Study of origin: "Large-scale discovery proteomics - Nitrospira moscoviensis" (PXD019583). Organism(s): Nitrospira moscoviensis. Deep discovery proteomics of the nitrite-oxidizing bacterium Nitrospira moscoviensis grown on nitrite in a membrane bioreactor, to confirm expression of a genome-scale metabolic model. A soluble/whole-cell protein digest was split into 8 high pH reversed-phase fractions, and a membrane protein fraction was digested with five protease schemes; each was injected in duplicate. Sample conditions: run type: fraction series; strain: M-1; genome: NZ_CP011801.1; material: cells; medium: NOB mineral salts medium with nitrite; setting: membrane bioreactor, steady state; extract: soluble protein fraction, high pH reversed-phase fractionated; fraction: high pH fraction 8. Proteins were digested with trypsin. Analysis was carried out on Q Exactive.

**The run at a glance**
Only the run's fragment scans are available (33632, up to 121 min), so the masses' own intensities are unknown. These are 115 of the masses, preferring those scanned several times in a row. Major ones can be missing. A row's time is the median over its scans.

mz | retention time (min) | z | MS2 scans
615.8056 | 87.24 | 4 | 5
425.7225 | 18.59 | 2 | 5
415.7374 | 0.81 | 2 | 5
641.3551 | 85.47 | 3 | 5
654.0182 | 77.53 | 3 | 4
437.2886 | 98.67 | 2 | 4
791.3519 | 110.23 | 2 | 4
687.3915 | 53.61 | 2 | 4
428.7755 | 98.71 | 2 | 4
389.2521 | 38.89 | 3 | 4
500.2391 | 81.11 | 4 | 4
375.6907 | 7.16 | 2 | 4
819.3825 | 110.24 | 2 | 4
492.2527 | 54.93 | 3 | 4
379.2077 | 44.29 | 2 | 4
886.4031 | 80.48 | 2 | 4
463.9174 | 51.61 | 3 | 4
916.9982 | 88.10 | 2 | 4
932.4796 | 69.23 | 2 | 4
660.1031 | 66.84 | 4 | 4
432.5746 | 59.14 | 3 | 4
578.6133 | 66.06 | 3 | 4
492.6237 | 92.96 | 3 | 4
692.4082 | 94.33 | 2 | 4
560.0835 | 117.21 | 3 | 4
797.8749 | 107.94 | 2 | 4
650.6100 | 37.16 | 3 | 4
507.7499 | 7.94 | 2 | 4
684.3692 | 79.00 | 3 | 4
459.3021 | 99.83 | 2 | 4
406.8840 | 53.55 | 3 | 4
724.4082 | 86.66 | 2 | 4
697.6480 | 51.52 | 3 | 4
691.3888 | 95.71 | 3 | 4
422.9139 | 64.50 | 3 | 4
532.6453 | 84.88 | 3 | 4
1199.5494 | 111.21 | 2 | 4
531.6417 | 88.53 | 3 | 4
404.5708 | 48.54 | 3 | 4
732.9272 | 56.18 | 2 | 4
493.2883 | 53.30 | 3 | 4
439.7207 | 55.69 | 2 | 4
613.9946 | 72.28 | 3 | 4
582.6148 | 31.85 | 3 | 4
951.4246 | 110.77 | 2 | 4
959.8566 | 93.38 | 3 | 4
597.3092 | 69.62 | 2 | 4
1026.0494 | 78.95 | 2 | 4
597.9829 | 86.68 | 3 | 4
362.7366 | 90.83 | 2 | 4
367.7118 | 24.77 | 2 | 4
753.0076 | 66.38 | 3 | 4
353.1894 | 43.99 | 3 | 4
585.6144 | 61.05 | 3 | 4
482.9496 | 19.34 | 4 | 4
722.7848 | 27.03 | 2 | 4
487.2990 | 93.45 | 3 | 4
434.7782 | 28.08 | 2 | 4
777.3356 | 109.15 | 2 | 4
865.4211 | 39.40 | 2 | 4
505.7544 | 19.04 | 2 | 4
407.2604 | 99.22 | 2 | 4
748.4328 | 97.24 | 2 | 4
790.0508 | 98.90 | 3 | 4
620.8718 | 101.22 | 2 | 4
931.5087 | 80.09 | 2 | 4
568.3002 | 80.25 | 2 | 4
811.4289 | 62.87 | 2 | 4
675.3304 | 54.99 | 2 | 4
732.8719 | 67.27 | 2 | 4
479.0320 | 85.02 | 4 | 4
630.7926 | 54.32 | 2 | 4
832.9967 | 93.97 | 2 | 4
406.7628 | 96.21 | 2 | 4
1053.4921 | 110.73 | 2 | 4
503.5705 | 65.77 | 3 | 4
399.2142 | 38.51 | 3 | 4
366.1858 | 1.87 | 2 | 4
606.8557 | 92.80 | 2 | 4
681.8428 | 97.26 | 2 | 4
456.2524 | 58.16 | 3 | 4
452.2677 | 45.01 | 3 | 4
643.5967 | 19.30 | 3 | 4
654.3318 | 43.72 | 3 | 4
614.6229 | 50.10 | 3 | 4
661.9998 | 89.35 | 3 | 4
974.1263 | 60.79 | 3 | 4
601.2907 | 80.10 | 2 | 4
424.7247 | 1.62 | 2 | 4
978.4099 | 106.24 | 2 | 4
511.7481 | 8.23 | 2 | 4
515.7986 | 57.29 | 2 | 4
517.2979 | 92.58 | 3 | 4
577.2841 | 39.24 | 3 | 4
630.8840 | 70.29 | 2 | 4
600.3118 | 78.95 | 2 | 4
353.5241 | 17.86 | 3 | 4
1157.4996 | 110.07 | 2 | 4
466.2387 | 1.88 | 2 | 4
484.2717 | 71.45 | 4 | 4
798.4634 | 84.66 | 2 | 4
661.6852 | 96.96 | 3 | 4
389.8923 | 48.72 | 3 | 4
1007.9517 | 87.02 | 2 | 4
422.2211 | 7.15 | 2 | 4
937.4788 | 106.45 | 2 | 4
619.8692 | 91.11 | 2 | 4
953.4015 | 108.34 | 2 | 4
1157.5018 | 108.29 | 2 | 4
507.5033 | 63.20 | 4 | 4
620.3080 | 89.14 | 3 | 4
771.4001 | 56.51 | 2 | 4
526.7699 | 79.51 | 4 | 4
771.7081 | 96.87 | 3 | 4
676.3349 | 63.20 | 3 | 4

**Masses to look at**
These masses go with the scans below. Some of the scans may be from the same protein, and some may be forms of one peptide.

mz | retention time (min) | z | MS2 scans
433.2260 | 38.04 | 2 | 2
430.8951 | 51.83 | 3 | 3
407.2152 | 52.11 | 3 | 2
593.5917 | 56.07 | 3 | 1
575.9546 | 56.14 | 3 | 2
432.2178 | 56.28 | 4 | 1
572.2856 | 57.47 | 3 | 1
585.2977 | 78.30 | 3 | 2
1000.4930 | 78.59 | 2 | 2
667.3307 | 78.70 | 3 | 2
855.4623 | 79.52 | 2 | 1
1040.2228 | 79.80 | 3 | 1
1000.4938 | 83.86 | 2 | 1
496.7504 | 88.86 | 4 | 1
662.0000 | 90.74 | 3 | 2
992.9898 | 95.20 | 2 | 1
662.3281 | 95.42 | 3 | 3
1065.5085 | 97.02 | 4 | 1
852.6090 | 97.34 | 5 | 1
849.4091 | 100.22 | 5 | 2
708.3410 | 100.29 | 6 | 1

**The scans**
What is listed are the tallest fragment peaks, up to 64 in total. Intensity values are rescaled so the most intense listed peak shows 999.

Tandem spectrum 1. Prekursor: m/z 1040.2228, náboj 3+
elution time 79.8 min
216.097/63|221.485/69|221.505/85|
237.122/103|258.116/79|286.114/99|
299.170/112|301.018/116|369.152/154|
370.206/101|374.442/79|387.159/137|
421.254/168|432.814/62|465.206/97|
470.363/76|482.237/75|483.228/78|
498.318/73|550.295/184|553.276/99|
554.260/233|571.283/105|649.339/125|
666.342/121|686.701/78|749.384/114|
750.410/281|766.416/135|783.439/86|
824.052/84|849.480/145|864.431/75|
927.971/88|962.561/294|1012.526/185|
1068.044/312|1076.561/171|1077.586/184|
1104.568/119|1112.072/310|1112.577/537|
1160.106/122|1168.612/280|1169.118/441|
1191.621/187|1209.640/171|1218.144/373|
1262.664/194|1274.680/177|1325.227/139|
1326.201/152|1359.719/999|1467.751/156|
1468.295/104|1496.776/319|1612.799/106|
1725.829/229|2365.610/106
Likeliest peptide: AINGNTIVLAQGLKNDHPANDIVTVEFVR - 99%
Assigned peaks:
mz,ion
421.254,y3 +FVR
550.295,y4 +E
750.410,y6 +TV
849.480,y7 +V
962.561,y8 +I
1077.586,y9 +D
1191.621,y10 +N
1262.664,y11 +A
1359.719,y12 +P
1496.776,y13 +H
1725.829,y15 +ND
1012.526,y18^2 +GLK
1076.561,y19^2 +Q
1112.072,y20^2 +A
1168.612,y21^2 +L
1218.144,y22^2 +V
1274.680,y23^2 +I
1325.227,y24^2 +T
1467.751,y27^2 +NGN
299.170,b3 +AIN
571.283,b6 +GNT
783.439,b8 +IV
1068.044,y19-NH3^2
1160.106,y21-NH3^2
1209.640,y22-NH3^2
553.276,b6-H2O
554.260,b6-NH3
216.097,internal NT
286.114,internal NGN
370.206,internal LAQG
387.159,internal NGNT
1112.577,y20^2 iso1
1169.118,y21^2 iso1

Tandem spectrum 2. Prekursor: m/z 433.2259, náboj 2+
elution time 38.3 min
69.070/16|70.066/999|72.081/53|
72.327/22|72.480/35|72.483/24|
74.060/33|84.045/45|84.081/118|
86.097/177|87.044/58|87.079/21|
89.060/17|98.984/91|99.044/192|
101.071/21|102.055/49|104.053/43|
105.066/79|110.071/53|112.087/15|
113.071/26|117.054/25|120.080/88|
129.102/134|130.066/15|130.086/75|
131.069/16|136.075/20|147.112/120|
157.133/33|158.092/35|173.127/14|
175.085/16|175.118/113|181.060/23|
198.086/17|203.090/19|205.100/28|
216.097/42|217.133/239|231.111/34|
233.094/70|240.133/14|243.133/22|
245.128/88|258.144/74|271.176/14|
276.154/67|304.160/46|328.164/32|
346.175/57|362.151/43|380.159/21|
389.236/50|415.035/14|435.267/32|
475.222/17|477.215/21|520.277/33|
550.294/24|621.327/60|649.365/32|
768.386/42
Likeliest peptide: PFTMLEK - 99%
Assigned peaks:
mz,ion
147.112,y1 +K
276.154,y2 +E
389.236,y3 +L
520.277,y4 +M
621.327,y5 +T
768.386,y6 +F
245.128,b2 +PF
346.175,b3 +T
477.215,b4 +M
129.102,y1-H2O
130.086,y1-NH3
258.144,y2-H2O
328.164,b3-H2O
217.133,a2
205.100,internal TM-CO
233.094,internal TM
243.133,internal LE
475.222,internal TMLE
70.066,imm P
74.060,imm T
84.045,imm E-H2O
84.081,imm K-NH3
86.097,imm L/I
102.055,imm E
104.053,imm M
120.080,imm F

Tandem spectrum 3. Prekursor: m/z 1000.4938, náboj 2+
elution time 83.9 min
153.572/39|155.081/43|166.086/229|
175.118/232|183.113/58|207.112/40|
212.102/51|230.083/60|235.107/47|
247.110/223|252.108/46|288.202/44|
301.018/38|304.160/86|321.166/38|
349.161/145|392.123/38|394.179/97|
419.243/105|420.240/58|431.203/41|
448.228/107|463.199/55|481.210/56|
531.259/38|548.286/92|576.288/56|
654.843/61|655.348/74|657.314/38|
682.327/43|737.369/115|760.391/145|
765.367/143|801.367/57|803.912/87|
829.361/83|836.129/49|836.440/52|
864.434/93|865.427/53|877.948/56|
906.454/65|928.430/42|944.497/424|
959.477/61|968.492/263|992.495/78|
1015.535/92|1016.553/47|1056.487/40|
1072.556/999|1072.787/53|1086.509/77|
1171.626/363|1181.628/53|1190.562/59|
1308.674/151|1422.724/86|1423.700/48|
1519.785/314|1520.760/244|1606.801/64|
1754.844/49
Likeliest peptide: VM(+15.99)FSPNHVGAPWLEMIR - 99%
Assigned peaks:
mz,ion
175.118,y1 +R
288.202,y2 +I
419.243,y3 +M
548.286,y4 +E
944.497,y7 +PWL
1015.535,y8 +A
1072.556,y9 +G
1171.626,y10 +V
1308.674,y11 +H
654.843,y11^2
1422.724,y12 +N
1519.785,y13 +P
760.391,y13^2
1606.801,y14 +S
803.912,y14^2
247.110,b2 +VM(+15.99)
394.179,b3 +F
481.210,b4 +S
829.361,b7 +PNH
928.430,b8 +V
1056.487,b10 +GA
531.259,y4-NH3
183.113,b2-CH4SO
463.199,b4-H2O
765.367,b7-CH4SO
864.434,b8-CH4SO
992.495,b10-CH4SO
801.367,a7
968.492,parent-CH4SO^2
207.112,internal FS-CO
212.102,internal PN
235.107,internal FS
252.108,internal NH
349.161,internal PNH
448.228,internal PNHV
576.288,internal PNHVGA
655.348,y11^2 iso1

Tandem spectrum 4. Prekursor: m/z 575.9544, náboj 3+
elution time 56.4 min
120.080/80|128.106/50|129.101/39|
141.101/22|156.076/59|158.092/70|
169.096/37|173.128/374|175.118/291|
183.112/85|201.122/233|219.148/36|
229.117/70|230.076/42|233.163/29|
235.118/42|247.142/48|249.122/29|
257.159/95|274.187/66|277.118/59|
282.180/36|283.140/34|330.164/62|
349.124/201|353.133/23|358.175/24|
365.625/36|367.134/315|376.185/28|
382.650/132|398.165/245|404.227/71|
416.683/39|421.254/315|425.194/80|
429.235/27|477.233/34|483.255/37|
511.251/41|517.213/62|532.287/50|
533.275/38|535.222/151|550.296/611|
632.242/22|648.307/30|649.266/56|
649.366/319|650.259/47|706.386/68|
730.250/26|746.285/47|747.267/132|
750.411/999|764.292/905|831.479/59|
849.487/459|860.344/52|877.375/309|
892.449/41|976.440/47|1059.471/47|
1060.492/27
Compared with scan 1, the neutral mass is about 1392.81 Da lighter. Recurring here: that scan's y3, y4, y6 and y7.
Likeliest peptide: NDHPANDIVTVEFVR - 99%
Assigned peaks:
mz,ion
175.118,y1 +R
274.187,y2 +V
421.254,y3 +F
550.296,y4 +E
649.366,y5 +V
750.411,y6 +T
849.487,y7 +V
230.076,b2 +ND
367.134,b3 +H
535.222,b5 +PA
649.266,b6 +N
764.292,b7 +D
382.650,b7^2
877.375,b8 +I
976.440,b9 +V
158.092,y1-NH3
257.159,y2-NH3
404.227,y3-NH3
532.287,y4-H2O
349.124,b3-H2O
517.213,b5-H2O
632.242,b6-NH3
746.285,b7-H2O
747.267,b7-NH3
860.344,b8-NH3
1059.471,b10-H2O
141.101,internal PA-CO
169.096,internal PA
173.128,internal VT-CO
183.112,internal VT-H2O
201.122,internal VT
219.148,internal FV-CO
229.117,internal DI
235.118,internal HP
247.142,internal FV
249.122,internal EF-CO
277.118,internal EF
283.140,internal PAN
330.164,internal TVE
358.175,internal VEF-H2O
376.185,internal VEF
398.165,internal PAND
429.235,internal DIVT
477.233,internal TVEF
511.251,internal PANDI
120.080,imm F

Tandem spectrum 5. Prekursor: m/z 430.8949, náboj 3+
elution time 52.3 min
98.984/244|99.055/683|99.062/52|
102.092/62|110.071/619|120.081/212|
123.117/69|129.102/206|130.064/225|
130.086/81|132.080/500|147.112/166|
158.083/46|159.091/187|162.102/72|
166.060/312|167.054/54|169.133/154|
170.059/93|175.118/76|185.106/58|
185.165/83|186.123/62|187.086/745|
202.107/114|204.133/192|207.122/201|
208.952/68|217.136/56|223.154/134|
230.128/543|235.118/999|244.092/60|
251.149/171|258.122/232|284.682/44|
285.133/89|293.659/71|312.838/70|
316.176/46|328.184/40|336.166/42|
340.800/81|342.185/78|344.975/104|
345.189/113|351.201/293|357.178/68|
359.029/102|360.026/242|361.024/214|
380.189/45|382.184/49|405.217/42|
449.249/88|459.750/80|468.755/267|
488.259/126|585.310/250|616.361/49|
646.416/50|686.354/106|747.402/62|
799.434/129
Likeliest peptide: AWPHLTPHFGK - 99%
Assigned peaks:
mz,ion
147.112,y1 +K
204.133,y2 +G
351.201,y3 +F
488.259,y4 +H
585.310,y5 +P
686.354,y6 +T
799.434,y7 +L
468.755,y8^2 +H
312.838,y8^3
345.189,y9^3 +P
258.122,b2 +AW
129.102,y1-H2O
130.086,y1-NH3
186.123,y2-H2O
459.750,y8-H2O^2
230.128,a2
336.166,internal TPH
382.184,internal PHF
449.249,internal PHLT
110.071,imm H
120.081,imm F
159.091,imm W

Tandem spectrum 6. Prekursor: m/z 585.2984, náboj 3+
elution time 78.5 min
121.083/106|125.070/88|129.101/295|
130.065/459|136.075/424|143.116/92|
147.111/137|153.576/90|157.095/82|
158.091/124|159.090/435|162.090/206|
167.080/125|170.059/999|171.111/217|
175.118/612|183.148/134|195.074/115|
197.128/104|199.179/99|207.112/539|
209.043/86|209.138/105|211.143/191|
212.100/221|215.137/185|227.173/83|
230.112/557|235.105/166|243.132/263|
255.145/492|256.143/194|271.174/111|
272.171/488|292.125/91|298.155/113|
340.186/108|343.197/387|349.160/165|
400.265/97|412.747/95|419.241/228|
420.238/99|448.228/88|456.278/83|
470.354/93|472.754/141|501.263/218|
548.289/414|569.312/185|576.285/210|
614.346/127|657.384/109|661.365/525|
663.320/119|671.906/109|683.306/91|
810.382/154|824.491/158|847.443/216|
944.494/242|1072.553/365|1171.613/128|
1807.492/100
Relative to scan 3, the neutral mass is about 246.10 Da lighter. Recurring here: scan 3's y1, y3, y7, y9 and y10. Moved by the same mass: scan 3's b4 to 235.105 (b2 here), b10 to 810.382 (b8 here).
Likeliest peptide: FSPNHVGAPWLEMIR - 99%
Assigned peaks:
mz,ion
175.118,y1 +R
419.241,y3 +MI
661.365,y5 +LE
847.443,y6 +W
944.494,y7 +P
472.754,y7^2
1072.553,y9 +GA
1171.613,y10 +V
235.105,b2 +FS
810.382,b8
158.091,y1-NH3
271.174,y2-NH3
207.112,a2
349.160,internal PNH
448.228,internal PNHV
576.285,internal PNHVGA
159.090,imm W

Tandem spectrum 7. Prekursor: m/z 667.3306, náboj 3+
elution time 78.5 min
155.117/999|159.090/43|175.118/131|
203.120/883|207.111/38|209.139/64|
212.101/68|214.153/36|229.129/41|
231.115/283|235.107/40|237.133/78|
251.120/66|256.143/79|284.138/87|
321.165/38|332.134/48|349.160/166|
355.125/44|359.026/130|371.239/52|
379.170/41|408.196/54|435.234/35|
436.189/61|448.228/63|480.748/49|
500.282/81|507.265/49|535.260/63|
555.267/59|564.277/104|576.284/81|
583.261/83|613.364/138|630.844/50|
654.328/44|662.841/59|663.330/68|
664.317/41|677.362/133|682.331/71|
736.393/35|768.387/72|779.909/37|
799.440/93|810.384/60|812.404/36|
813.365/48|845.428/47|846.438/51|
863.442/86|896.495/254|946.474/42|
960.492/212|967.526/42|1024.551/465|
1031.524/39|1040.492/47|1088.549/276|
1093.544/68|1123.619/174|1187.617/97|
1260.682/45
Likeliest peptide: VMFSPNHVGAPWLEM(+15.99)IR - 99%
Assigned peaks:
mz,ion
175.118,y1 +R
435.234,y3 +M(+15.99)I
564.277,y4 +E
677.362,y5 +L
863.442,y6 +W
960.492,y7 +P
480.748,y7^2
1031.524,y8 +A
1088.549,y9 +G
1187.617,y10 +V
662.841,y11^2 +H
768.387,y13^2 +PN
231.115,b2 +VM
813.365,b7
1040.492,b10 +VGA
371.239,y3-CH4SO
500.282,y4-CH4SO
613.364,y5-CH4SO
799.440,y6-CH4SO
845.428,y6-H2O
896.495,y7-CH4SO
967.526,y8-CH4SO
507.265,y8-H2O^2
1024.551,y9-CH4SO
1123.619,y10-CH4SO
1260.682,y11-CH4SO
630.844,y11-CH4SO^2
654.328,y11-NH3^2
736.393,y13-CH4SO^2
203.120,a2
349.160,internal PNH
408.196,internal NHVG
436.189,internal SPNH
448.228,internal PNHV
576.284,internal PNHVGA
159.090,imm W
846.438,y6-H2O iso1

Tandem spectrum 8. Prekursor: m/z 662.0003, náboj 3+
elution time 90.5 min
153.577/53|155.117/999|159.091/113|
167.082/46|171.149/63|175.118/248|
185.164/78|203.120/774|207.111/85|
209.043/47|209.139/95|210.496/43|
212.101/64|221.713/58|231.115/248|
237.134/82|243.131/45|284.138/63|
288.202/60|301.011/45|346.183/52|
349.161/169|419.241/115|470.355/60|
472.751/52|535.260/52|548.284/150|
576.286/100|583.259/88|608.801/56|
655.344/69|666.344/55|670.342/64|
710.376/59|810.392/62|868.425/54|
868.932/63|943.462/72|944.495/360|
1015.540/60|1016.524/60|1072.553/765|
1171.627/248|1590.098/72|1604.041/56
Compared with scan 7, the neutral mass is about 15.99 Da lighter. The peaks in common include that scan's b2 and y1. Shifted by that mass, divided by the ion's charge: scan 7's y3 to 419.241, y4 to 548.284, y7 to 944.495, y7^2 to 472.751, y8 to 1015.540.
Likeliest peptide: VMFSPNHVGAPWLEMIR - 99%
Assigned peaks:
mz,ion
175.118,y1 +R
288.202,y2 +I
419.241,y3 +M
548.284,y4 +E
944.495,y7 +PWL
472.751,y7^2
1015.540,y8 +A
1072.553,y9 +G
1171.627,y10 +V
231.115,b2 +VM
868.425,y15-H2O^2
868.932,y15-NH3^2
203.120,a2
209.139,internal HV-CO
212.101,internal PN
237.134,internal HV
243.131,internal LE
284.138,internal PW
349.161,internal PNH
576.286,internal PNHVGA
159.091,imm W

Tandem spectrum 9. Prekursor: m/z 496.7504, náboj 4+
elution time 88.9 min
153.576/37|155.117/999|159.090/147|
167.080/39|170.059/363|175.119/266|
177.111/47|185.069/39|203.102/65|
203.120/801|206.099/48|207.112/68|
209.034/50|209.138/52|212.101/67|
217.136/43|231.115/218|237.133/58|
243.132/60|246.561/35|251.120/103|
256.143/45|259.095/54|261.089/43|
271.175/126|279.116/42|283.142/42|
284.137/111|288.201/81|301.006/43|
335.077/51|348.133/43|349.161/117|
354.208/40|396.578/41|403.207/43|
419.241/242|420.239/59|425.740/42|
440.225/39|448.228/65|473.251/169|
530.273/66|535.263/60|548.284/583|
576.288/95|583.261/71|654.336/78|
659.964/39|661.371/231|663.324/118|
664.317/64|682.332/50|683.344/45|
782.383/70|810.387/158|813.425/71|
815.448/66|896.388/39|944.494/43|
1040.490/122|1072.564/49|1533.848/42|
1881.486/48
Same neutral mass as scan 8, in a different charge state, but 2 min earlier. Shared peaks include that scan's b2, y1, y2, y3, y4, y7 and y9.
Likeliest peptide: VMFSPNHVGAPWLEMIR - 99%
Assigned peaks:
mz,ion
175.119,y1 +R
288.201,y2 +I
419.241,y3 +M
548.284,y4 +E
661.371,y5 +L
944.494,y7 +PW
1072.564,y9 +GA
231.115,b2 +VM
1040.490,b10
271.175,y2-NH3
530.273,y4-H2O
203.120,a2
209.138,internal HV-CO
212.101,internal PN
237.133,internal HV
243.132,internal LE
251.120,internal MF-CO
256.143,internal PW-CO
261.089,internal EM
279.116,internal MF
284.137,internal PW
349.161,internal PNH
448.228,internal PNHV
576.288,internal PNHVGA
159.090,imm W

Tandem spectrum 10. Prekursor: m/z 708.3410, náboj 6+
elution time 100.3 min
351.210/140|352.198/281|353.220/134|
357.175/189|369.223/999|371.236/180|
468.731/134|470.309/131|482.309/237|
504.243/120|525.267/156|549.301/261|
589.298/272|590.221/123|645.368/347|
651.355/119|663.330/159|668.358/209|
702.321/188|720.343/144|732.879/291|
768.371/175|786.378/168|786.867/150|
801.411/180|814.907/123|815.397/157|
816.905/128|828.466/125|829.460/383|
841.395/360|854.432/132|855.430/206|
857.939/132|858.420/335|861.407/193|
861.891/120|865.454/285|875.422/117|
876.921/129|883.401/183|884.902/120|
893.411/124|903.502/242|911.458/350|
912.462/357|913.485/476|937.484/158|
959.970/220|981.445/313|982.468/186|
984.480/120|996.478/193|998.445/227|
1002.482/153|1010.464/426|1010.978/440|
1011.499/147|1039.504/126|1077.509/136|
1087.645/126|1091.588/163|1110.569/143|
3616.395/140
Likeliest peptide: INTHWHFLQFDNQASDGVITGFSYEQSVRPFTMLEK as its M+2 isotope - 80% or INTHWHFLQFDNQASDGVITGFSYEQ(+0.98)SVRPFTMLEK as its M+1 isotope - 5%
A deamidated peptide is hard to tell from a heavier isotope of the unmodified one.
Assigned peaks for the first candidate:
mz,ion
865.454,y7
668.358,y11^2
732.879,y12^2 +E
857.939,y14^2 +SY
959.970,y16^2 +GF
468.731,b7^2
525.267,b8^2 +L
589.298,b9^2 +Q
720.343,b11^2 +FD
841.395,b13^2 +NQ
876.921,b14^2 +A
371.236,y3-H2O
768.371,b12-H2O^2

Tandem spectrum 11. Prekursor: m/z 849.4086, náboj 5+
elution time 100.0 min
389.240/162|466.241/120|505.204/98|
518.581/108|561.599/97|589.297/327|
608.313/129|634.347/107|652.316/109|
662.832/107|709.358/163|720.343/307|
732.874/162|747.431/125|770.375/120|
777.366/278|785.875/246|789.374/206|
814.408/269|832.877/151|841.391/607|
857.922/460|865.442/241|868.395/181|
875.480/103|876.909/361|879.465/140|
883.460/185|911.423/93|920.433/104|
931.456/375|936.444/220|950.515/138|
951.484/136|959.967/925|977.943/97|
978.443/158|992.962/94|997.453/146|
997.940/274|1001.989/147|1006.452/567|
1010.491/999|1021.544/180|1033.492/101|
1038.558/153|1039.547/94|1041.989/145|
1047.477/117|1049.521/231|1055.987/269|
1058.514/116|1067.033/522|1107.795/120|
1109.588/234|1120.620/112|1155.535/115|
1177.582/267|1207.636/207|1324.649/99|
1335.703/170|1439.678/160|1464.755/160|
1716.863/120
Likeliest peptide: INTHWHFLQFDNQASDGVITGFSYEQSVRPFTMLEK - 99%
Assigned peaks:
mz,ion
389.240,y3 +LEK
865.442,y7
1021.544,y8 +R
1120.620,y9 +V
1207.636,y10 +S
1335.703,y11 +Q
1464.755,y12 +E
732.874,y12^2
814.408,y13^2 +Y
857.922,y14^2 +S
931.456,y15^2 +F
959.967,y16^2 +G
1010.491,y17^2 +T
1067.033,y18^2 +I
466.241,b4
652.316,b5 +W
789.374,b6 +H
936.444,b7 +F
1049.521,b8 +L
1177.582,b9 +Q
589.297,b9^2
1324.649,b10 +F
662.832,b10^2
1439.678,b11 +D
720.343,b11^2
777.366,b12^2 +N
518.581,b12^3
841.391,b13^2 +Q
876.909,b14^2 +A
920.433,b15^2 +S
977.943,b16^2 +D
1006.452,b17^2 +G
1055.987,b18^2 +V
1001.989,y17-NH3^2
1058.514,y18-NH3^2
832.877,b13-NH3^2
868.395,b14-NH3^2
911.423,b15-H2O^2
997.453,b17-H2O^2
997.940,b17-NH3^2
1047.477,b18-NH3^2
505.204,internal QFDN
978.443,b16^2 iso1

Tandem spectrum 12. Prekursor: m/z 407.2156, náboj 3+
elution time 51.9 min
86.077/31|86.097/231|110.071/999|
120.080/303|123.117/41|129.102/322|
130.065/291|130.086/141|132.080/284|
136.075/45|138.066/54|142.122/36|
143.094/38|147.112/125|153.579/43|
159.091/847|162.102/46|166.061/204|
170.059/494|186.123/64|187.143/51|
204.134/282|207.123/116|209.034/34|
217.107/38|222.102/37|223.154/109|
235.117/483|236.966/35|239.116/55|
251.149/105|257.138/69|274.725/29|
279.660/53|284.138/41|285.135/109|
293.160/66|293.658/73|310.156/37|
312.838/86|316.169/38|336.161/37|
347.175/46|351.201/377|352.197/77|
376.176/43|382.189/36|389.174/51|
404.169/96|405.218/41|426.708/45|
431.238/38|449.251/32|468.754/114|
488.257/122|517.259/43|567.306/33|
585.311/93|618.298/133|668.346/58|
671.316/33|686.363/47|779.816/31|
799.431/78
Compared with scan 5, this peptide measures about 71.04 Da lighter. Shared peaks include that scan's y1, y2, y3, y4, y5, y6, y8^2 and y8^3.
Likeliest peptide: WPHLTPHFGK - 99%
Assigned peaks:
mz,ion
147.112,y1 +K
204.134,y2 +G
351.201,y3 +F
488.257,y4 +H
585.311,y5 +P
293.160,y5^2
686.363,y6 +T
468.754,y8^2 +HL
312.838,y8^3
284.138,b2 +WP
129.102,y1-H2O
130.086,y1-NH3
186.123,y2-H2O
668.346,y6-H2O
207.123,internal PH-CO
223.154,internal HL-CO
235.117,internal PH
251.149,internal HL
257.138,internal HF-CO
285.135,internal HF
352.197,internal HLT
382.189,internal PHF
449.251,internal PHLT
86.097,imm L/I
110.071,imm H
120.080,imm F
159.091,imm W

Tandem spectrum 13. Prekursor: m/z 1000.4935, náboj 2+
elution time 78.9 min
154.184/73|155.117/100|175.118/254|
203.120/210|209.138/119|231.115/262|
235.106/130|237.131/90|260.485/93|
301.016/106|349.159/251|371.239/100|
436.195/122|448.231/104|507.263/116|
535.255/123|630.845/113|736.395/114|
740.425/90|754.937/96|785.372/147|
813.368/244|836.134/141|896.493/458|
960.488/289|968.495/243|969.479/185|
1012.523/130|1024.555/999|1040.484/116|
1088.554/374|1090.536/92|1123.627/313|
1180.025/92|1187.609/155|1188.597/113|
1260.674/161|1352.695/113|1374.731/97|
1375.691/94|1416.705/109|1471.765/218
The same neutral mass as scan 7, at another charge and at about the same time. Recurring here: scan 7's b2, b7, b10, y1, y7, y9 and y10.
Likeliest peptide: VMFSPNHVGAPWLEM(+15.99)IR - 90%
Assigned peaks:
mz,ion
175.118,y1 +R
960.488,y7
1088.554,y9 +GA
1187.609,y10 +V
231.115,b2 +VM
813.368,b7
969.479,b9 +VG
1040.484,b10 +A
371.239,y3-CH4SO
896.493,y7-CH4SO
507.263,y8-H2O^2
1024.555,y9-CH4SO
1123.627,y10-CH4SO
1260.674,y11-CH4SO
1471.765,y13-CH4SO
203.120,a2
785.372,a7
968.495,parent-CH4SO^2
349.159,internal PNH
436.195,internal SPNH
448.231,internal PNHV

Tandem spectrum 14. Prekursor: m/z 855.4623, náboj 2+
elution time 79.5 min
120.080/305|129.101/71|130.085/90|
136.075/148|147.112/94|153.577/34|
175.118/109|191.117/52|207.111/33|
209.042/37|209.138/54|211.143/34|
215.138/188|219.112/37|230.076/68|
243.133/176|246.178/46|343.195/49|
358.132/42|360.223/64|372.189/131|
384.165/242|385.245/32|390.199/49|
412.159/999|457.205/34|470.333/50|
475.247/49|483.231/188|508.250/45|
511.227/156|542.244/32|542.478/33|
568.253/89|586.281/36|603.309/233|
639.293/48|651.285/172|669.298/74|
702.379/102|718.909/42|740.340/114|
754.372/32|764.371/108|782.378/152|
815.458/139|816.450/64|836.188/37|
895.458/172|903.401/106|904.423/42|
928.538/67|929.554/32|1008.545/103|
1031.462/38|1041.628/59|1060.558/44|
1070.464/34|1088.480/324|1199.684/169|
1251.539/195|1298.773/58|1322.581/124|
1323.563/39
Likeliest peptide: (-17.03)-QYHVGTLILVGADNVK - 99%
Assigned peaks:
mz,ion
147.112,y1 +K
246.178,y2 +V
360.223,y3 +N
475.247,y4 +D
603.309,y6 +GA
702.379,y7 +V
815.458,y8 +L
928.538,y9 +I
1041.628,y10 +L
1199.684,y12 +GT
1298.773,y13 +V
412.159,b3 +(-17.03)-QYH
511.227,b4 +V
568.253,b5 +G
669.298,b6 +T
782.378,b7 +L
895.458,b8 +I
1008.545,b9 +L
129.101,y1-H2O
130.085,y1-NH3
343.195,y3-NH3
586.281,y6-NH3
651.285,b6-H2O
764.371,b7-H2O
384.165,a3
483.231,a4
215.138,internal TL
230.076,internal DN
358.132,internal GADN
385.245,internal GTLI
136.075,imm Y

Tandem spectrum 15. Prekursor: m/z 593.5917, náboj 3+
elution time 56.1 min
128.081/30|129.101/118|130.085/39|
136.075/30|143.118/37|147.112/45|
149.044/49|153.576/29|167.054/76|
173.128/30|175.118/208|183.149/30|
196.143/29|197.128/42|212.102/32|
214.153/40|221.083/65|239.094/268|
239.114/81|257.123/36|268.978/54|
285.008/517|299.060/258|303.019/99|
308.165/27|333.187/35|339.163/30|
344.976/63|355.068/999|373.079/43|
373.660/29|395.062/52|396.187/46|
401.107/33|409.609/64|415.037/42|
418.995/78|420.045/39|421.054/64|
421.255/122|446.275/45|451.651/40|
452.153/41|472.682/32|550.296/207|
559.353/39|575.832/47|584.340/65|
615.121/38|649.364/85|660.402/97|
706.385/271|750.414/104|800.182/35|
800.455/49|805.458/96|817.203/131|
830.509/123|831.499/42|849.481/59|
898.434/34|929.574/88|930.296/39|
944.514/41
Relative to scan 4, the neutral mass is about 52.91 Da heavier. The peaks in common include that scan's y1, y3, y4, y5, y6 and y7. Moved by the same mass: that scan's b3 to 420.045, b7 to 817.203, b8 to 930.296.
Likeliest peptide: NDHPANDIVTVEFVR plus an iron(III) ion in place of three protons (+52.911 Da), site not determined - 90%
Assigned peaks:
mz,ion
175.118,y1 +R
421.255,y3 +FV
550.296,y4 +E
649.364,y5 +V
750.414,y6 +T
849.481,y7 +V
420.045,b3 +ND(+52.91)H
817.203,b7
930.296,b8 +I
800.182,b7-NH3

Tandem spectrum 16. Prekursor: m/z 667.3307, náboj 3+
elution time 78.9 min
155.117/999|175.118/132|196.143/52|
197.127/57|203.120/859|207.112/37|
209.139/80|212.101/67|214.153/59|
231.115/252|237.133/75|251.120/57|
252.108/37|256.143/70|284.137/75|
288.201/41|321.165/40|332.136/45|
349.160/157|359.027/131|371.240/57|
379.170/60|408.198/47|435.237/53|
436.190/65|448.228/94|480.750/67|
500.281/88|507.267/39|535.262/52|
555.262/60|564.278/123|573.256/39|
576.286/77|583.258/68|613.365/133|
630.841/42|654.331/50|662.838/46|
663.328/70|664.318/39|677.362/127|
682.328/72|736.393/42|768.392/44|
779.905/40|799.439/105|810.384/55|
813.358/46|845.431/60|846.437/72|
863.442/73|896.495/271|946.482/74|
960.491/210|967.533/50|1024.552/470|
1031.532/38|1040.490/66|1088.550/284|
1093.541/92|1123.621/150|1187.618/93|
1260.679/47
The same precursor as scan 7 and at about the same time. Recurring here: scan 7's y6, y7, y7^2, y8, y9, y10, y11^2 and y13^2.
Likeliest peptide: VMFSPNHVGAPWLEM(+15.99)IR - 99%
Assigned peaks:
mz,ion
175.118,y1 +R
288.201,y2 +I
435.237,y3 +M(+15.99)
564.278,y4 +E
677.362,y5 +L
863.442,y6 +W
960.491,y7 +P
480.750,y7^2
1031.532,y8 +A
1088.550,y9 +G
1187.618,y10 +V
662.838,y11^2 +H
768.392,y13^2 +PN
231.115,b2 +VM
1040.490,b10
371.240,y3-CH4SO
500.281,y4-CH4SO
613.365,y5-CH4SO
799.439,y6-CH4SO
845.431,y6-H2O
896.495,y7-CH4SO
967.533,y8-CH4SO
507.267,y8-H2O^2
1024.552,y9-CH4SO
1123.621,y10-CH4SO
1260.679,y11-CH4SO
630.841,y11-CH4SO^2
654.331,y11-NH3^2
736.393,y13-CH4SO^2
203.120,a2
349.160,internal PNH
408.198,internal NHVG
436.190,internal SPNH
448.228,internal PNHV
576.286,internal PNHVGA

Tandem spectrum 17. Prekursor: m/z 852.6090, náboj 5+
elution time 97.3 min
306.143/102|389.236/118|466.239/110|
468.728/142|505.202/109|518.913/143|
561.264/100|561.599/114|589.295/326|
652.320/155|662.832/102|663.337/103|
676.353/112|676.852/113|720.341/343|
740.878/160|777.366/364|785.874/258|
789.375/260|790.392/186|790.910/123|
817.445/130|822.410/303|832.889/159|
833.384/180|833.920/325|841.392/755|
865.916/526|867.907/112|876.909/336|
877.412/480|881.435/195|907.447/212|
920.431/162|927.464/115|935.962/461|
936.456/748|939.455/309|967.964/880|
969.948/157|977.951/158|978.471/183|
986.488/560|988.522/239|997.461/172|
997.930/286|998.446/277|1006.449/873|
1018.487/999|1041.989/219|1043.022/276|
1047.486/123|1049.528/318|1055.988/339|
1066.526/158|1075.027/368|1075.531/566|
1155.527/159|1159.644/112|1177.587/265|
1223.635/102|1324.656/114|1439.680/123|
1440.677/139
Relative to scan 11, the neutral mass is about 16.00 Da heavier. The peaks in common include that scan's b12^2, b13^2, b14^2, b15^2, b16^2, b17^2, b18^2 and y3. Moved by the same mass, divided by the ion's charge: that scan's y7 to 881.435, y10 to 1223.635, y12^2 to 740.878, y13^2 to 822.410, y14^2 to 865.916.
Likeliest peptide: INTHWHFLQFDNQASDGVITGFSYEQSVRPFTM(+15.99)LEK - 99%
Assigned peaks:
mz,ion
389.236,y3 +LEK
881.435,y7
1223.635,y10 +SVR
676.353,y11^2 +Q
740.878,y12^2 +E
822.410,y13^2 +Y
865.916,y14^2 +S
939.455,y15^2 +F
967.964,y16^2 +G
1018.487,y17^2 +T
1075.027,y18^2 +I
466.239,b4
652.320,b5 +W
789.375,b6 +H
936.456,b7 +F
468.728,b7^2
1049.528,b8 +L
1177.587,b9 +Q
589.295,b9^2
1324.656,b10 +F
662.832,b10^2
1439.680,b11 +D
720.341,b11^2
777.366,b12^2 +N
841.392,b13^2 +Q
561.264,b13^3
876.909,b14^2 +A
920.431,b15^2 +S
977.951,b16^2 +D
1006.449,b17^2 +G
1055.988,b18^2 +V
817.445,y7-CH4SO
1159.644,y10-CH4SO
833.920,y14-CH4SO^2
935.962,y16-CH4SO^2
986.488,y17-CH4SO^2
1066.526,y18-NH3^2
832.889,b13-NH3^2
867.907,b14-H2O^2
997.461,b17-H2O^2
997.930,b17-NH3^2
1047.486,b18-NH3^2
306.143,internal TGF
505.202,internal QFDN
561.599,b13^3 iso1
663.337,b10^2 iso1
676.852,y11^2 iso1
833.384,b13-NH3^2 iso1
877.412,b14^2 iso1
1075.531,y18^2 iso1
1440.677,b11 iso1

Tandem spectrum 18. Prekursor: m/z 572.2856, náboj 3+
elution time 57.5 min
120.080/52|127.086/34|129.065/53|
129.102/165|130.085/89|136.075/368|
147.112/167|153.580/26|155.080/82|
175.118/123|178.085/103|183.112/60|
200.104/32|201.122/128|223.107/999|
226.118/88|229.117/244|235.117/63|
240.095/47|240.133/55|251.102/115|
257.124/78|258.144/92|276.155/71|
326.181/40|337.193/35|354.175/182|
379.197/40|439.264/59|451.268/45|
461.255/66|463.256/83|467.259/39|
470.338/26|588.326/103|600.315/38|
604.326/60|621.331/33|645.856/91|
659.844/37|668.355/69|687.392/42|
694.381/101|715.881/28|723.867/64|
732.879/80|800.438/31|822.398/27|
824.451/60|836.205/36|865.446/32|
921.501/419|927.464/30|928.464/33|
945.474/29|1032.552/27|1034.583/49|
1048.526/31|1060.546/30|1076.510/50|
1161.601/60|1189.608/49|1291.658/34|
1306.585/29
Compared with scan 2, this peptide measures about 849.40 Da heavier. Recurring here: that scan's y1, y2 and y5.
Likeliest peptide: SYEQSVRPFTMLEK - 99%
Assigned peaks:
mz,ion
147.112,y1 +K
276.155,y2 +E
621.331,y5 +TML
865.446,y7 +PF
604.326,y10^2 +SVR
668.355,y11^2 +Q
732.879,y12^2 +E
251.102,b2 +SY
129.102,y1-H2O
130.085,y1-NH3
258.144,y2-H2O
659.844,y11-NH3^2
723.867,y12-H2O^2
1076.510,b9-H2O
223.107,a2
120.080,imm F
136.075,imm Y

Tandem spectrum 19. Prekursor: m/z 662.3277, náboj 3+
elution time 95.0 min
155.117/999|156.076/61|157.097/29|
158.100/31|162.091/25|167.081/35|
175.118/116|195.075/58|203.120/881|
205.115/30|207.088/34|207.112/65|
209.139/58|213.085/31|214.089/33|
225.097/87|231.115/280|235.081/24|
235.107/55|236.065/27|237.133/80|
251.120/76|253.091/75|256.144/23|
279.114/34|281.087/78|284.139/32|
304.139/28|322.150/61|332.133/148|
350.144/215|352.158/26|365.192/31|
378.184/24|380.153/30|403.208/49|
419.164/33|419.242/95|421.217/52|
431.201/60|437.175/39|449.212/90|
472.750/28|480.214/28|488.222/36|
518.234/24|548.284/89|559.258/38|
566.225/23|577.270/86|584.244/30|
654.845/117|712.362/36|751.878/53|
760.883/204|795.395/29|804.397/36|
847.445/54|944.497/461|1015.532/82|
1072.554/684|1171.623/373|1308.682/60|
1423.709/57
Against scan 8, the neutral mass is about 0.98 Da heavier. Recurring here: that scan's y1, y3, y4, y7, y7^2, y8, y9 and y10.
Likeliest peptide: VMFSPN(+0.98)HVGAPWLEMIR - 99%
Assigned peaks:
mz,ion
175.118,y1 +R
419.242,y3 +MI
548.284,y4 +E
847.445,y6 +WL
944.497,y7 +P
472.750,y7^2
1015.532,y8 +A
1072.554,y9 +G
1171.623,y10 +V
1308.682,y11 +H
654.845,y11^2
1423.709,y12 +N(+0.98)
712.362,y12^2
760.883,y13^2 +P
804.397,y14^2 +S
231.115,b2 +VM
378.184,b3 +F
751.878,y13-H2O^2
795.395,y14-H2O^2
203.120,a2
157.097,internal VG
207.112,internal FS-CO
209.139,internal HV-CO
213.085,internal PN(+0.98)
225.097,internal N(+0.98)H-CO
235.107,internal FS
237.133,internal HV
251.120,internal MF-CO
253.091,internal N(+0.98)H
256.144,internal PW-CO
279.114,internal MF
284.139,internal PW
350.144,internal PN(+0.98)H
352.158,internal N(+0.98)HV
365.192,internal HVGA
437.175,internal SPN(+0.98)H
449.212,internal PN(+0.98)HV
577.270,internal PN(+0.98)HVGA

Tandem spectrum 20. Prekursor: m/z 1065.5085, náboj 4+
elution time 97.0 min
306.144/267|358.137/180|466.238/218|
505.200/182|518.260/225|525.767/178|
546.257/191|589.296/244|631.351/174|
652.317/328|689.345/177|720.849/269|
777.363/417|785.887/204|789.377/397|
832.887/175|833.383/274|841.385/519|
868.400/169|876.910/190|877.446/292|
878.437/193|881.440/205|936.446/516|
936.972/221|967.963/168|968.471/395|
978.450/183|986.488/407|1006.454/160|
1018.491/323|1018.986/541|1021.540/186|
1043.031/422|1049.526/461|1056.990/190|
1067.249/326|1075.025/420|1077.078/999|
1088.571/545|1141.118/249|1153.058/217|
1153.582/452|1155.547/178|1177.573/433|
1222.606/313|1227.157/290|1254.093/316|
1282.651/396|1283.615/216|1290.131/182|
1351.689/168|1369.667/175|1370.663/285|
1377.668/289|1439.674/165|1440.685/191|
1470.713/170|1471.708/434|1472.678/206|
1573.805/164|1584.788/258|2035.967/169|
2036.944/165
Same neutral mass as scan 17, in a different charge state and at about the same time. Shared peaks include that scan's b12^2, b13^2, b14^2, b17^2, y7, y16^2, y17^2 and y18^2.
Likeliest peptide: INTHWHFLQFDNQASDGVITGFSYEQSVRPFTM(+15.99)LEK - 90%
Assigned peaks:
mz,ion
881.440,y7
1351.689,y11
967.963,y16^2
2035.967,y17 +T
1018.491,y17^2
1075.025,y18^2 +I
1153.058,y20^2 +GV
1254.093,y22^2 +SD
466.238,b4
652.317,b5 +W
789.377,b6 +H
936.446,b7 +F
1049.526,b8 +L
1177.573,b9 +Q
589.296,b9^2
1439.674,b11 +FD
777.363,b12^2 +N
841.385,b13^2 +Q
876.910,b14^2 +A
1006.454,b17^2 +SDG
518.260,y4-H2O
986.488,y17-CH4SO^2
1043.031,y18-CH4SO^2
832.887,b13-NH3^2
868.400,b14-NH3^2
306.144,internal TGF
505.200,internal QFDN
833.383,b13-NH3^2 iso1
1018.986,y17^2 iso1
1440.685,b11 iso1

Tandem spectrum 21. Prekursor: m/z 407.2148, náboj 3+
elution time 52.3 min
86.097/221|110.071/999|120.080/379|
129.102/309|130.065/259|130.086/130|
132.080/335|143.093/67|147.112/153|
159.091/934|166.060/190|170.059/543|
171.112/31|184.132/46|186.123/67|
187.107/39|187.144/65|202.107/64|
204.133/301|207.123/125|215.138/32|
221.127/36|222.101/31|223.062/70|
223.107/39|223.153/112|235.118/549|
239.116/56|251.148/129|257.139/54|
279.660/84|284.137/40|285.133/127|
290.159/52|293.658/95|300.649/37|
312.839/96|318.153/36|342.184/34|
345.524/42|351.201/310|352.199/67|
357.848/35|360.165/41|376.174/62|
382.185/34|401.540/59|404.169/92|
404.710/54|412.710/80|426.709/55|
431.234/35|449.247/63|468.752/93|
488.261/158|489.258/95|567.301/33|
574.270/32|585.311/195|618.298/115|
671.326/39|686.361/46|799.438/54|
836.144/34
Same precursor as scan 12 and at about the same time. Shared peaks include that scan's y1, y2, y3, y4, y5, y6, y8^2 and y8^3.
Likeliest peptide: WPHLTPHFGK - 99%
Assigned peaks:
mz,ion
147.112,y1 +K
204.133,y2 +G
351.201,y3 +F
488.261,y4 +H
585.311,y5 +P
686.361,y6 +T
799.438,y7 +L
468.752,y8^2 +H
312.839,y8^3
284.137,b2 +WP
129.102,y1-H2O
130.086,y1-NH3
186.123,y2-H2O
187.107,y2-NH3
401.540,parent-NH3^3
187.144,internal LT-CO
207.123,internal PH-CO
215.138,internal LT
223.153,internal HL-CO
235.118,internal PH
251.148,internal HL
257.139,internal HF-CO
285.133,internal HF
382.185,internal PHF
449.247,internal PHLT
86.097,imm L/I
110.071,imm H
120.080,imm F
159.091,imm W

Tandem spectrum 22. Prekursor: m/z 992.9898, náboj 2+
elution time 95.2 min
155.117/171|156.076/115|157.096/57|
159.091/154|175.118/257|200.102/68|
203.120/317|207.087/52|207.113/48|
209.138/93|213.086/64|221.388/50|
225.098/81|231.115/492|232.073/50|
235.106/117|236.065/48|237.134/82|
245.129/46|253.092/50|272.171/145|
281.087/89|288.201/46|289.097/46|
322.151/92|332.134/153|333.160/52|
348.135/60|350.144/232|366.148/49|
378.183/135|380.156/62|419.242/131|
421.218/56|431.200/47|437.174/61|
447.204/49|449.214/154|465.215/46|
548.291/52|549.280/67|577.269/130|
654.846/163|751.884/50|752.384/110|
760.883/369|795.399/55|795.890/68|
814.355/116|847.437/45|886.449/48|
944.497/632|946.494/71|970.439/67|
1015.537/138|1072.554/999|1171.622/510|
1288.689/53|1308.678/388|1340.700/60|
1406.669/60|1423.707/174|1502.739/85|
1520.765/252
Same neutral mass as scan 19, at another charge and at about the same time. Shared peaks include that scan's y7, y8, y9, y10, y11, y11^2, y12 and y13^2.
Likeliest peptide: VMFSPN(+0.98)HVGAPWLEMIR - 99%
Assigned peaks:
mz,ion
175.118,y1 +R
288.201,y2 +I
419.242,y3 +M
847.437,y6 +WLE
944.497,y7 +P
1015.537,y8 +A
1072.554,y9 +G
1171.622,y10 +V
1308.678,y11 +H
654.846,y11^2
1423.707,y12 +N(+0.98)
1520.765,y13 +P
760.883,y13^2
231.115,b2 +VM
378.183,b3 +F
465.215,b4 +S
814.355,b7 +PN(+0.98)H
970.439,b9 +VG
1406.669,y12-NH3
1502.739,y13-H2O
751.884,y13-H2O^2
795.399,y14-H2O^2
795.890,y14-NH3^2
447.204,b4-H2O
203.120,a2
157.096,internal VG
207.113,internal FS-CO
209.138,internal HV-CO
213.086,internal PN(+0.98)
225.098,internal N(+0.98)H-CO
235.106,internal FS
237.134,internal HV
245.129,internal MI
253.092,internal N(+0.98)H
348.135,internal MFS-H2O
350.144,internal PN(+0.98)H
366.148,internal MFS
437.174,internal SPN(+0.98)H
449.214,internal PN(+0.98)HV
577.269,internal PN(+0.98)HVGA
159.091,imm W

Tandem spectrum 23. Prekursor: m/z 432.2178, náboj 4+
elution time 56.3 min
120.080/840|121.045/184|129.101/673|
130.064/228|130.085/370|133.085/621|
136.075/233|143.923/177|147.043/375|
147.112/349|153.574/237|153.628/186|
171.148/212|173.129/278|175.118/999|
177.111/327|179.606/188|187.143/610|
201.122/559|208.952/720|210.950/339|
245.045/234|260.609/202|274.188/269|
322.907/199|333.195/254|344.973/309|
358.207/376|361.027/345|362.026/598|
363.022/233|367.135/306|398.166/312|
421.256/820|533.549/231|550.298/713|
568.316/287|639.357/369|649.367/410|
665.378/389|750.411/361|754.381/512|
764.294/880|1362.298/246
The same neutral mass as scan 4, at another charge and at about the same time. The peaks in common include scan 4's b3, b7, y1, y2, y3, y4, y5 and y6.
Likeliest peptide: NDHPANDIVTVEFVR - 99%
Assigned peaks:
mz,ion
175.118,y1 +R
274.188,y2 +V
421.256,y3 +F
550.298,y4 +E
649.367,y5 +V
750.411,y6 +T
367.135,b3 +NDH
764.294,b7
398.166,internal PAND
120.080,imm F

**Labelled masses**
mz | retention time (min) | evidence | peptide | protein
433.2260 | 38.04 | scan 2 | PFTMLEK | Plastocyanin-like domain-containing protein (A0A0K2GHG0)
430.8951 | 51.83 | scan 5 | AWPHLTPHFGK | Plastocyanin-like domain-containing protein (A0A0K2GHG0)
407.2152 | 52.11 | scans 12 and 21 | WPHLTPHFGK | Plastocyanin-like domain-containing protein (A0A0K2GHG0)
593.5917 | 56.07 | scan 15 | NDHPANDIVTVEFVR, carrying an iron(III) ion in place of three protons (+52.911 Da) at an undetermined site | Plastocyanin-like domain-containing protein (A0A0K2GHG0)
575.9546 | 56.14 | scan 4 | NDHPANDIVTVEFVR | Plastocyanin-like domain-containing protein (A0A0K2GHG0)
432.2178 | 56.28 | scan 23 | NDHPANDIVTVEFVR | Plastocyanin-like domain-containing protein (A0A0K2GHG0)
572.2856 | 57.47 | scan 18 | SYEQSVRPFTMLEK | Plastocyanin-like domain-containing protein (A0A0K2GHG0)
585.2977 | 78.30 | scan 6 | FSPNHVGAPWLEMIR | Plastocyanin-like domain-containing protein (A0A0K2GHG0)
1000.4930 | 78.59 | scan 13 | VMFSPNHVGAPWLEM(+15.99)IR | Plastocyanin-like domain-containing protein (A0A0K2GHG0)
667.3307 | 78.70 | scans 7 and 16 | VMFSPNHVGAPWLEM(+15.99)IR | Plastocyanin-like domain-containing protein (A0A0K2GHG0)
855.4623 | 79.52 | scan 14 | (-17.03)-QYHVGTLILVGADNVK | Plastocyanin-like domain-containing protein (A0A0K2GHG0)
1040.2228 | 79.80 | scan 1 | AINGNTIVLAQGLKNDHPANDIVTVEFVR | Plastocyanin-like domain-containing protein (A0A0K2GHG0)
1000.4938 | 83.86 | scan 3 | VM(+15.99)FSPNHVGAPWLEMIR | Plastocyanin-like domain-containing protein (A0A0K2GHG0)
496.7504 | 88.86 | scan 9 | VMFSPNHVGAPWLEMIR | Plastocyanin-like domain-containing protein (A0A0K2GHG0)
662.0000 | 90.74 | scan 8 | VMFSPNHVGAPWLEMIR | Plastocyanin-like domain-containing protein (A0A0K2GHG0)
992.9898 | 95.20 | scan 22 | VMFSPN(+0.98)HVGAPWLEMIR | Plastocyanin-like domain-containing protein (A0A0K2GHG0)
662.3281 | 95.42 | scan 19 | VMFSPN(+0.98)HVGAPWLEMIR | Plastocyanin-like domain-containing protein (A0A0K2GHG0)
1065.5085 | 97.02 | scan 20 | INTHWHFLQFDNQASDGVITGFSYEQSVRPFTM(+15.99)LEK | Plastocyanin-like domain-containing protein (A0A0K2GHG0)
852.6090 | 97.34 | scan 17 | INTHWHFLQFDNQASDGVITGFSYEQSVRPFTM(+15.99)LEK | Plastocyanin-like domain-containing protein (A0A0K2GHG0)
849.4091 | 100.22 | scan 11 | INTHWHFLQFDNQASDGVITGFSYEQSVRPFTMLEK | Plastocyanin-like domain-containing protein (A0A0K2GHG0)
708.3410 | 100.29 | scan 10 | INTHWHFLQFDNQASDGVITGFSYEQSVRPFTMLEK as its M+2 isotope (uncertain) | Plastocyanin-like domain-containing protein (A0A0K2GHG0)

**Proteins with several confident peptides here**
- Scans 1, 2, 3, 4, 5, 6, 7, 8, 9, 10, 11, 12, 13, 14, 15, 16, 17, 18, 19, 20, 21, 22 and 23: 10 peptides of Plastocyanin-like domain-containing protein (NITMOv2_3660, A0A0K2GHG0). These scans cover residues 674-684, 686-702, 813-848, 880-895 and 904-932 of its 1614 residues.